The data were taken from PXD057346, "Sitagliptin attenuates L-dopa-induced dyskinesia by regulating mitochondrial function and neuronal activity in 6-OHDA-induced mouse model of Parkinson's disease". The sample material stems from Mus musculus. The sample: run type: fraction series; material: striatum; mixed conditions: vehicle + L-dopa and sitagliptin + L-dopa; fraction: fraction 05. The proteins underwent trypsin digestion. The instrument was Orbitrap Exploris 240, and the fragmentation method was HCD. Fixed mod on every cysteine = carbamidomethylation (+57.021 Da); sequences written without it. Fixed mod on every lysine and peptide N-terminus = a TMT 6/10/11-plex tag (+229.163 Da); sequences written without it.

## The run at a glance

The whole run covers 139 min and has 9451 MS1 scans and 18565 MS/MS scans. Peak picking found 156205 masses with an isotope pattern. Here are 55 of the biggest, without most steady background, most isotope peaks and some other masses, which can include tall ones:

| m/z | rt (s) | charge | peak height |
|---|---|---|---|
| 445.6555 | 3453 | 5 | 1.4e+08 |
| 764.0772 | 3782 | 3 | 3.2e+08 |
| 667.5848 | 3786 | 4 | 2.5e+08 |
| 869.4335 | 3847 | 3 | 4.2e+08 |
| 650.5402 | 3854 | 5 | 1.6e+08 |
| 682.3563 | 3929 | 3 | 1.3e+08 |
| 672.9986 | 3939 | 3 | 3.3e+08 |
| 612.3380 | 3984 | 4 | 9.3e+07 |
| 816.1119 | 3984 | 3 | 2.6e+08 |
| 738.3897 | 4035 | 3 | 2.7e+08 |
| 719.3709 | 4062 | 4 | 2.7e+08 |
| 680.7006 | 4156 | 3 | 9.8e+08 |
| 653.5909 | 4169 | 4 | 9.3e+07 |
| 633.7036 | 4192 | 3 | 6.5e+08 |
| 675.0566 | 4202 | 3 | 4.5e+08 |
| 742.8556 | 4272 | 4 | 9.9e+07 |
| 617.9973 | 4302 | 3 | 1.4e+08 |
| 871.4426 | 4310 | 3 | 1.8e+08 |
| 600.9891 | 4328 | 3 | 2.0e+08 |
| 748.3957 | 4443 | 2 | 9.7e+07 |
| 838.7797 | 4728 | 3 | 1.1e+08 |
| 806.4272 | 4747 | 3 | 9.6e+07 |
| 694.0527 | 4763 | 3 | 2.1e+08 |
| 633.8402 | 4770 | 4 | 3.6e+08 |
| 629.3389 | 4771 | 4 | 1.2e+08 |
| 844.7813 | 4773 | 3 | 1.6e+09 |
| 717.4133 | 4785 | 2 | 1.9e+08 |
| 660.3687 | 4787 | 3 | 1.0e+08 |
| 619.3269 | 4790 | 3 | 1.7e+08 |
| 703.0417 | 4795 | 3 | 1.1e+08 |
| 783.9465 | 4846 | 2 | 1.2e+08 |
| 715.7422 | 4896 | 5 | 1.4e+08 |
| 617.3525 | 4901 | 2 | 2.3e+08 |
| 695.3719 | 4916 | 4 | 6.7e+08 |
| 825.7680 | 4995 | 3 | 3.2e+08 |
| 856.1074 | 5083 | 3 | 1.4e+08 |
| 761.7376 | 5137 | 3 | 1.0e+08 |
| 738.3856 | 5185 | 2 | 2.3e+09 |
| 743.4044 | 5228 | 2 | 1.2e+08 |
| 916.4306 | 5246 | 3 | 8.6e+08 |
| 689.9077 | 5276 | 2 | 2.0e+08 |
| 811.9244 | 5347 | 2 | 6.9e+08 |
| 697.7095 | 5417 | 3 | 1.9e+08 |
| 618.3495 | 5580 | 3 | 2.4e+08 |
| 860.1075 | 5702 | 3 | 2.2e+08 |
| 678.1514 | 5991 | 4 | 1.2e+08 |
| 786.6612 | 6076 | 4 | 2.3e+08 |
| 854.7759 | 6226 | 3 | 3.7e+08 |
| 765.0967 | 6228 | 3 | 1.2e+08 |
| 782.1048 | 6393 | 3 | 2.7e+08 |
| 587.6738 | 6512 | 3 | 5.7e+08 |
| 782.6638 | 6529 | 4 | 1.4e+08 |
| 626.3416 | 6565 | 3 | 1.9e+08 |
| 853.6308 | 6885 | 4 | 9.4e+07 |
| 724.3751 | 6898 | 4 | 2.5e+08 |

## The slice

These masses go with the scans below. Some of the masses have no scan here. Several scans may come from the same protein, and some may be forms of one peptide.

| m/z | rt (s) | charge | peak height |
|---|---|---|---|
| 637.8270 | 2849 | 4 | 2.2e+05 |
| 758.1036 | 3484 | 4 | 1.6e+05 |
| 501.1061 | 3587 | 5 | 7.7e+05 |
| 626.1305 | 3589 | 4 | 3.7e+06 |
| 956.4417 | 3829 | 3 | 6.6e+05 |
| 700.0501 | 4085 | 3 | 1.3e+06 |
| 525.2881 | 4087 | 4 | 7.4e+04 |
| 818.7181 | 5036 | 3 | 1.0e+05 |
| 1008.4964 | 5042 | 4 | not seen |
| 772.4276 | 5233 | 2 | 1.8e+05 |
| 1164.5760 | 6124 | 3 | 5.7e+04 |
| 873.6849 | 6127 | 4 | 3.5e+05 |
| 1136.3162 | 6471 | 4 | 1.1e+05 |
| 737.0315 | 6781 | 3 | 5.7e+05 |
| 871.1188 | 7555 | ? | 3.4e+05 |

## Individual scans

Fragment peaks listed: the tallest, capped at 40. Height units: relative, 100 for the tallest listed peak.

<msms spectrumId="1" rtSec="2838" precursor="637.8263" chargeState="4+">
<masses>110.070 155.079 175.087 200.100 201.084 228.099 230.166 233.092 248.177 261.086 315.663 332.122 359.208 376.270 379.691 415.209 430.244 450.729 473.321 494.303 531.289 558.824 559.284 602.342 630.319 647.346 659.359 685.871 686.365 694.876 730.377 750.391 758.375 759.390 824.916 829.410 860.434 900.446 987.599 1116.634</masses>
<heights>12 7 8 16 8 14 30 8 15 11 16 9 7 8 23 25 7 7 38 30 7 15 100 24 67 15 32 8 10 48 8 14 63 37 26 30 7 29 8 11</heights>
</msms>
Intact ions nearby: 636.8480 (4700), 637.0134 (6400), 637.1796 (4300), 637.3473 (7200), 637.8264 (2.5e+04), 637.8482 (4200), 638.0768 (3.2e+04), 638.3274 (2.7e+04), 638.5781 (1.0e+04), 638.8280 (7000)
Best hit: EAEAQAAMEANSEGSLTRPK (very high, 99%)
Ion assignments:
| m/z | ion |
|---|---|
| 200.100 | int. AQ |
| 201.084 | int. AE |
| 230.166 | tag ion |
| 233.092 | int. ME-CO |
| 261.086 | int. ME |
| 332.122 | int. AME |
| 359.208 | b1 |
| 376.270 | y1 |
| 430.244 | b2 |
| 473.321 | y2 |
| 494.303 | y7++ |
| 531.289 | a3 |
| 558.824 | y8++ |
| 559.284 | b3 |
| 602.342 | y9++ |
| 630.319 | b4 |
| 659.359 | y10++ |
| 685.871 | y11-H2O++ |
| 686.365 | y11-NH3++ |
| 694.876 | y11++ |
| 730.377 | a5 |
| 750.391 | y12-H2O++ |
| 758.375 | b5 |
| 759.390 | y12++ |
| 824.916 | y13++ |
| 829.410 | b6 |
| 860.434 | y14++ |
| 900.446 | b7 |
| 987.599 | y7 |
| 1116.634 | y8 |

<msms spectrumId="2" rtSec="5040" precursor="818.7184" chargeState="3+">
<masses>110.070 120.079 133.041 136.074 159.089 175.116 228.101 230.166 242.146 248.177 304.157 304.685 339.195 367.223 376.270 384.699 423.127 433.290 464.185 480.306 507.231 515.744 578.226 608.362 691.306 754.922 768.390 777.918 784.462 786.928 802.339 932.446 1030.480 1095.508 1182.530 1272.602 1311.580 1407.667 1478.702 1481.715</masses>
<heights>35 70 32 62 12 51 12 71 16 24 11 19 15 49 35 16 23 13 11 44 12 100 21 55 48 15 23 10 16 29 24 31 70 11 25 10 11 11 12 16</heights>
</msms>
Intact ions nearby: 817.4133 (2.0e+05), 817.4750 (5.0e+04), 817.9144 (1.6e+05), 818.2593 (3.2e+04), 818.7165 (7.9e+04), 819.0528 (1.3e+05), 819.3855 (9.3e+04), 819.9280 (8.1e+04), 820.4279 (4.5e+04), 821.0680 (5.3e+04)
Best hit: HIQCFDLESYLQLNCER (very high, 99%)
Ion assignments:
| m/z | ion |
|---|---|
| 110.070 | immonium H |
| 120.079 | immonium F |
| 133.041 | immonium C(cam) |
| 136.074 | immonium Y |
| 175.116 | y1 |
| 230.166 | tag ion |
| 242.146 | int. IQ |
| 304.157 | y2 |
| 304.685 | b3++ |
| 367.223 | b1 |
| 384.699 | b4++ |
| 423.127 | int. CFD |
| 464.185 | y3 |
| 480.306 | b2 |
| 507.231 | b6-NH3++ |
| 515.744 | b6++ |
| 578.226 | y4 |
| 608.362 | b3 |
| 691.306 | y5 |
| 768.390 | b4 |
| 802.339 | y6-NH3 |
| 932.446 | y7 |
| 1030.480 | b6 |
| 1095.508 | y8 |
| 1182.530 | y9 |
| 1272.602 | b8 |
| 1311.580 | y10 |

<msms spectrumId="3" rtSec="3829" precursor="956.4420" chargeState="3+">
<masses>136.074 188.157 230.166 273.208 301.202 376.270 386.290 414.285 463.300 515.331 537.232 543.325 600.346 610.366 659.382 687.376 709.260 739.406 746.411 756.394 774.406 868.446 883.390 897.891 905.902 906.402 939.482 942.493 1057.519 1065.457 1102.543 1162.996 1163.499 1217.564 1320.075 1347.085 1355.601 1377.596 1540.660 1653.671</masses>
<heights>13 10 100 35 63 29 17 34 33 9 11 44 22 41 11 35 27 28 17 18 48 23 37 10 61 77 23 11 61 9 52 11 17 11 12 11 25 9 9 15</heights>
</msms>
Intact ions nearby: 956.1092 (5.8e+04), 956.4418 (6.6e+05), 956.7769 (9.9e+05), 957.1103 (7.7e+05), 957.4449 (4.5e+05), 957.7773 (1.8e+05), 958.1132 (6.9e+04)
Best hit: AIEGSSPADNRYCDYAEEFSK (very high, 99%)
Ion assignments:
| m/z | ion |
|---|---|
| 136.074 | immonium Y |
| 230.166 | tag ion |
| 273.208 | a1 |
| 301.202 | b1 |
| 376.270 | y1 |
| 386.290 | a2 |
| 414.285 | b2 |
| 463.300 | y2 |
| 515.331 | a3 |
| 543.325 | b3 |
| 600.346 | b4 |
| 610.366 | y3 |
| 659.382 | a5 |
| 687.376 | b5 |
| 739.406 | y4 |
| 746.411 | a6 |
| 756.394 | b6-H2O |
| 774.406 | b6 |
| 868.446 | y5 |
| 883.390 | b14++ |
| 905.902 | y12++ |
| 906.402 | y12++ M+1 |
| 939.482 | y6 |
| 942.493 | b8 |
| 1057.519 | b9 |
| 1102.543 | y7 |
| 1162.996 | y18++ |
| 1163.499 | y18++ M+1 |
| 1217.564 | y8 |
| 1377.596 | y9 |
| 1540.660 | y10 |

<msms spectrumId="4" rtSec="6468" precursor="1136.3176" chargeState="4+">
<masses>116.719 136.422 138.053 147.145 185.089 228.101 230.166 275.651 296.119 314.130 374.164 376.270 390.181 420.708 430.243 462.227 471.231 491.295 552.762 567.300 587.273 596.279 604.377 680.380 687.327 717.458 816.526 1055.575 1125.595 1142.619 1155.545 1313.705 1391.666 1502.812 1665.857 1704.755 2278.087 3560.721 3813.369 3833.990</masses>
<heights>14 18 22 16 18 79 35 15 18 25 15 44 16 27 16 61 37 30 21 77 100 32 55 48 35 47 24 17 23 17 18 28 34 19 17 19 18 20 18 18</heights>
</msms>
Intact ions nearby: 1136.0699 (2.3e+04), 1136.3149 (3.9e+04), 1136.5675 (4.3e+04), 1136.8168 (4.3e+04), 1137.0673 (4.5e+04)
Best hit: none found

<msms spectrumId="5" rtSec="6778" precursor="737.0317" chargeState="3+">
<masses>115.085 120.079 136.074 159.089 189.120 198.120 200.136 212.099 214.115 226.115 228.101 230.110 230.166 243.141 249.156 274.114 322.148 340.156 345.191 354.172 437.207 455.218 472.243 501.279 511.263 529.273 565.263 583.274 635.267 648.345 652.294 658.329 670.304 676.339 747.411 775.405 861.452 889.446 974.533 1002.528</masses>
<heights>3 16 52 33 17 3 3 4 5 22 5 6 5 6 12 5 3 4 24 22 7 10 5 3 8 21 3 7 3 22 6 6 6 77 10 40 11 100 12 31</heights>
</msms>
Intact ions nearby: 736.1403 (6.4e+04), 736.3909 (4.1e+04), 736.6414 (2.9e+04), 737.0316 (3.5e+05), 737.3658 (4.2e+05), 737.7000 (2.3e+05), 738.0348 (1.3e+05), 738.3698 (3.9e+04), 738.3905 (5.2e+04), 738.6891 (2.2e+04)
Best hit: DPSFVNIPQQTQSWYLG (high, 90%)
Ion assignments:
| m/z | ion |
|---|---|
| 120.079 | immonium F |
| 136.074 | immonium Y |
| 159.089 | immonium W |
| 189.120 | y2 |
| 198.120 | int. PQ-CO |
| 212.099 | int. QT-H2O |
| 214.115 | int. VN |
| 226.115 | int. PQ |
| 230.110 | int. QT |
| 230.166 | tag ion |
| 274.114 | int. SW |
| 345.191 | b1 |
| 354.172 | int. PQQ |
| 455.218 | int. PQQT |
| 501.279 | a3 |
| 511.263 | b3-H2O |
| 529.273 | b3 |
| 583.274 | int. PQQTQ |
| 648.345 | a4 |
| 658.329 | b4-H2O |
| 670.304 | int. PQQTQS |
| 676.339 | b4 |
| 747.411 | a5 |
| 775.405 | b5 |
| 861.452 | a6 |
| 889.446 | b6 |
| 974.533 | a7 |
| 1002.528 | b7 |

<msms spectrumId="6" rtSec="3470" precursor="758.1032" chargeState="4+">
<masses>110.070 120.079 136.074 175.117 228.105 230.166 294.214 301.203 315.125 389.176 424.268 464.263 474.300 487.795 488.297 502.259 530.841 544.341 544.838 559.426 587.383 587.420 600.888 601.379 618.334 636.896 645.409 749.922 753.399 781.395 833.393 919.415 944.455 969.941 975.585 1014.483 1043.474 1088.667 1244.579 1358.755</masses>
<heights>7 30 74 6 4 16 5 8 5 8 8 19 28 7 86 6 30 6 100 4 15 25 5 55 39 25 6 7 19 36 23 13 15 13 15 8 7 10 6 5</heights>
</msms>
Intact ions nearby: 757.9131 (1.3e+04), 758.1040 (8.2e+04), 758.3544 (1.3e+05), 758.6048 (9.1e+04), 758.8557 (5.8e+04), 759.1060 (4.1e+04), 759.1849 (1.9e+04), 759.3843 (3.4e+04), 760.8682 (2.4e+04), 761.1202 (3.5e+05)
Best hit: AYPGYYFTGDGAHRTEGGYYQITGR (high, 90%)
Ion assignments:
| m/z | ion |
|---|---|
| 110.070 | immonium H |
| 120.079 | immonium F |
| 136.074 | immonium Y |
| 175.117 | y1 |
| 230.166 | tag ion |
| 301.203 | b1 |
| 464.263 | b2 |
| 618.334 | b4 |
| 753.399 | a5 |
| 781.395 | b5 |
| 833.393 | y15++ |
| 919.415 | y17++ |
| 944.455 | b6 |
| 969.941 | y18++ |
| 1014.483 | y9 |
| 1043.474 | y19++ |
| 1244.579 | y11 |

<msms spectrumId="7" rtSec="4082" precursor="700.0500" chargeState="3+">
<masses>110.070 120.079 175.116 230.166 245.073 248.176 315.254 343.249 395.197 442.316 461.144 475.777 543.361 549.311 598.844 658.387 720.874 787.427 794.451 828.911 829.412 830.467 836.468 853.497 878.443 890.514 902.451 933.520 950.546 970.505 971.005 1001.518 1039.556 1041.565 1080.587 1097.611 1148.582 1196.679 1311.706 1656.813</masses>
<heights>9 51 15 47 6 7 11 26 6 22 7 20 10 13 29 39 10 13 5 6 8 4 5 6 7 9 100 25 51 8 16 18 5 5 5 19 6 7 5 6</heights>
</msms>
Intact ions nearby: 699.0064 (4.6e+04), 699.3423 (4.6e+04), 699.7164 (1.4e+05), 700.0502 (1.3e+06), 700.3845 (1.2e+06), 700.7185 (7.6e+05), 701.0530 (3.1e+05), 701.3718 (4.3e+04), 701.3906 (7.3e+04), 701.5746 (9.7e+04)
Best hit: LVTDEDVFPTKYGR (very high, 99%)
Ion assignments:
| m/z | ion |
|---|---|
| 120.079 | immonium F |
| 175.116 | y1 |
| 230.166 | tag ion |
| 245.073 | int. DE |
| 315.254 | a1 |
| 343.249 | b1 |
| 395.197 | y3 |
| 442.316 | b2 |
| 461.144 | int. TDED |
| 475.777 | y6++ |
| 543.361 | b3 |
| 549.311 | y7++ |
| 598.844 | y8++ |
| 658.387 | b4 |
| 720.874 | y10++ |
| 787.427 | b5 |
| 828.911 | y12++ |
| 829.412 | y12++ M+1 |
| 836.468 | y5-NH3 |
| 853.497 | y5 |
| 878.443 | y13++ |
| 902.451 | b6 |
| 933.520 | y6-NH3 |
| 950.546 | y6 |
| 1001.518 | b7 |
| 1080.587 | y7-NH3 |
| 1097.611 | y7 |
| 1148.582 | b8 |
| 1196.679 | y8 |
| 1311.706 | y9 |
| 1656.813 | y12 |

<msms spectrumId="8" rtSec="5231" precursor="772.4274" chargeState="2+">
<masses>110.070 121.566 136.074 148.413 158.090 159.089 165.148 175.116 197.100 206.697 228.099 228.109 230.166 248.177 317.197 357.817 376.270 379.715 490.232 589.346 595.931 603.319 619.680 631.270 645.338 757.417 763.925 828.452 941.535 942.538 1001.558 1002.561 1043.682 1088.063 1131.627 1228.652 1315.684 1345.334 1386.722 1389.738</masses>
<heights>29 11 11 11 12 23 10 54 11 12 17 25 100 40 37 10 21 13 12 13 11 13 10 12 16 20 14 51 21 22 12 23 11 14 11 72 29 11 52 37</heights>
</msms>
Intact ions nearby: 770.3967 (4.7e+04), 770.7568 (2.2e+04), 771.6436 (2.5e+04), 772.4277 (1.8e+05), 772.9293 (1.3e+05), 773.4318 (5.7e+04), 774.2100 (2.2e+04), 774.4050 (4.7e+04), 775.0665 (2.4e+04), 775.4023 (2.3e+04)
Best hit: SPETIALIWER (very high, 99%)
Ion assignments:
| m/z | ion |
|---|---|
| 158.090 | y1-NH3 |
| 159.089 | immonium W |
| 175.116 | y1 |
| 230.166 | tag ion |
| 317.197 | b1 |
| 490.232 | y3 |
| 603.319 | y4 |
| 757.417 | b5 |
| 828.452 | b6 |
| 941.535 | b7 |
| 942.538 | b7 M+1 |
| 1001.558 | y8 |

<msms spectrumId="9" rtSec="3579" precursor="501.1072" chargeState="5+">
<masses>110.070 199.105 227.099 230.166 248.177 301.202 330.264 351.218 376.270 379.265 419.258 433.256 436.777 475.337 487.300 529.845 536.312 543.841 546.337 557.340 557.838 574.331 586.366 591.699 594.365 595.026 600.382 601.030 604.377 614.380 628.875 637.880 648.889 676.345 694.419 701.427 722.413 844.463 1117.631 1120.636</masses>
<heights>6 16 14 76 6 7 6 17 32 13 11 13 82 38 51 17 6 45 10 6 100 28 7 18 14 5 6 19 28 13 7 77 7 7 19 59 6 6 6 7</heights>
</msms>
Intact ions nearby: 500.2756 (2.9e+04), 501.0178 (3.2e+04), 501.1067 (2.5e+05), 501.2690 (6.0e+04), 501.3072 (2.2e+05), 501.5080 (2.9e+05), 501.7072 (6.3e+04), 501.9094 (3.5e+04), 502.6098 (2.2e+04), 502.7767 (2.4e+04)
Best hit: AVKDELLSEKPEVK (very high, 99%)
Ion assignments:
| m/z | ion |
|---|---|
| 199.105 | int. PE-CO |
| 227.099 | int. PE |
| 230.166 | tag ion |
| 301.202 | b1 |
| 351.218 | y4++ |
| 376.270 | y1 |
| 379.265 | b3++ |
| 436.777 | b4++ |
| 475.337 | y2 |
| 487.300 | int. EK |
| 529.845 | y5++ |
| 557.838 | b6++ |
| 574.331 | int. SEK |
| 586.366 | y3-H2O |
| 594.365 | y6++ |
| 601.030 | b10+++ |
| 604.377 | y3 |
| 614.380 | b7++ |
| 628.875 | y7-H2O++ |
| 637.880 | y7++ |
| 648.889 | b8-H2O++ |
| 694.419 | y8++ |
| 701.427 | y4 |
| 722.413 | b9++ |

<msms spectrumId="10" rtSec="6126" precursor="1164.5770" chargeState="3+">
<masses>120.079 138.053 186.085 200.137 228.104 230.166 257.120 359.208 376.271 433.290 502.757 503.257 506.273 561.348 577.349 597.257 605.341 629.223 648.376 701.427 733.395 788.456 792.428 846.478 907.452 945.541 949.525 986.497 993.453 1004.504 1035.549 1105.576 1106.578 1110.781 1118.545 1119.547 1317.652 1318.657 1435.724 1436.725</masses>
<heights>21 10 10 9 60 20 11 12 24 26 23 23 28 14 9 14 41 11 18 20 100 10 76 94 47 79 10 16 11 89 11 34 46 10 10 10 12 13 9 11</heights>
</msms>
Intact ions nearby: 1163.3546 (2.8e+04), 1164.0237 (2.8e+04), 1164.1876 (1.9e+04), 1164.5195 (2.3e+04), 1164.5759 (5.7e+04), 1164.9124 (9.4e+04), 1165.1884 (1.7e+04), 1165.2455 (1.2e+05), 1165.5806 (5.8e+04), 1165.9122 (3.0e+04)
Best hit: EFVQLVCPDAGQQAGQVGFLNPN[+0.9840]GSSQGK (very high, 99%)
Ion assignments:
| m/z | ion |
|---|---|
| 120.079 | immonium F |
| 186.085 | int. GQ |
| 230.166 | tag ion |
| 257.120 | int. QQ |
| 359.208 | b1 |
| 376.271 | y1 |
| 433.290 | y2 |
| 502.757 | y8++ |
| 503.257 | y8++ M+1 |
| 506.273 | b2 |
| 561.348 | y3 |
| 577.349 | a3 |
| 597.257 | int. PDAGQQ |
| 605.341 | b3 |
| 648.376 | y4 |
| 733.395 | b4 |
| 792.428 | y6 |
| 846.478 | b5 |
| 907.452 | y7 |
| 945.541 | b6 |
| 986.497 | y8-H2O |
| 1004.504 | y8 |
| 1105.576 | b7 |
| 1106.578 | b7 M+1 |
| 1118.545 | y9 |
| 1119.547 | y9 M+1 |
| 1317.652 | b9 |
| 1318.657 | b9 M+1 |
| 1435.724 | y12 |
| 1436.725 | y12 M+1 |

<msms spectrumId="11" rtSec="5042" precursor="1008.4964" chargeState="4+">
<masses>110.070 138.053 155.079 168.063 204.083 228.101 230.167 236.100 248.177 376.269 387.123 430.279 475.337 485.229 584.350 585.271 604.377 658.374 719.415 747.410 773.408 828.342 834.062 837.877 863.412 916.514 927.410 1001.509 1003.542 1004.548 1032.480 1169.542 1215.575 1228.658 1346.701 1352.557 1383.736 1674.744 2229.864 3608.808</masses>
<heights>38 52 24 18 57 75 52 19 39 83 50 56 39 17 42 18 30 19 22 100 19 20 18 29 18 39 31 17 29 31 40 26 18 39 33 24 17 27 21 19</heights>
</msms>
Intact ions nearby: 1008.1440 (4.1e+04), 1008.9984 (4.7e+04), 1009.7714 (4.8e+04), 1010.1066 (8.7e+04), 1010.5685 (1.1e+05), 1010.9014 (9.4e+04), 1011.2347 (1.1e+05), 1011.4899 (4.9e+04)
Best hit: SIPGYPSSPLPGNPTPPM[+15.9949]TPSSNVPYM[+15.9949]SPSQEVK (low, 60%)
Ion assignments:
| m/z | ion |
|---|---|
| 230.167 | tag ion |
| 376.269 | y1 |
| 430.279 | b2 |
| 475.337 | y2 |
| 485.229 | int. PSSNV |
| 584.350 | b4 |
| 604.377 | y3 |
| 719.415 | a5 |
| 747.410 | b5 |
| 916.514 | y6 |
| 1003.542 | y7 |
| 1004.548 | y7 M+1 |
| 1228.658 | b10 |
| 1346.701 | y10-CH4SO |

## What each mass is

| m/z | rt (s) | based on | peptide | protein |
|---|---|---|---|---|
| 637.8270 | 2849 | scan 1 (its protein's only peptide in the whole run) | EAEAQAAMEANSEGSLTRPK | Cplx1 (rests on one peptide) |
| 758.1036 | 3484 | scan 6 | AYPGYYFTGDGAHRTEGGYYQITGR | Acss1 |
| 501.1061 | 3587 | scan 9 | AVKDELLSEKPEVK | Nfia |
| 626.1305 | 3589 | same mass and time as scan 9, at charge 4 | AVKDELLSEKPEVK | Nfia |
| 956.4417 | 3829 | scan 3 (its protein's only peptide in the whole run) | AIEGSSPADNRYCDYAEEFSK | Mtmr6 (rests on one peptide) |
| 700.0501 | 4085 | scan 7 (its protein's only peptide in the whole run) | LVTDEDVFPTKYGR | Mob2 (rests on one peptide) |
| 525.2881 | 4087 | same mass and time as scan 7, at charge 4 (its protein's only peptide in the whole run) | LVTDEDVFPTKYGR | Mob2 (rests on one peptide) |
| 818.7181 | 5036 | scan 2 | HIQCFDLESYLQLNCER | Zmiz2 |
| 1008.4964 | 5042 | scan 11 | SIPGYPSSPLPGNPTPPM[+15.9949]TPSSNVPYM[+15.9949]SPSQEVK (uncertain) | Zmiz2, if the peptide is right |
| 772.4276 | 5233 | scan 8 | SPETIALIWER | Acss1 |
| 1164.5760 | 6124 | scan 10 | EFVQLVCPDAGQQAGQVGFLNPN[+0.9840]GSSQGK | Nfia |
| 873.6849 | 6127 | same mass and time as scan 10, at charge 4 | EFVQLVCPDAGQQAGQVGFLNPN[+0.9840]GSSQGK | Nfia |
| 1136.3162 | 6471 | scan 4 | unknown | - |
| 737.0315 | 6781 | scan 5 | DPSFVNIPQQTQSWYLG | Nfia |
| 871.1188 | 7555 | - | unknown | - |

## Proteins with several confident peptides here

- Scans 5, 9 and 10: 3 peptides of Nuclear factor 1 A-type (Nfia, Q02780). These scans cover residues 78-91, 421-449 and 516-532 of its 532 residues.
- Scans 6 and 8: 2 peptides of Acetyl-coenzyme A synthetase 2-like, mitochondrial (Acss1, Q99NB1). These scans cover residues 115-125 and 517-541 of its 682 residues.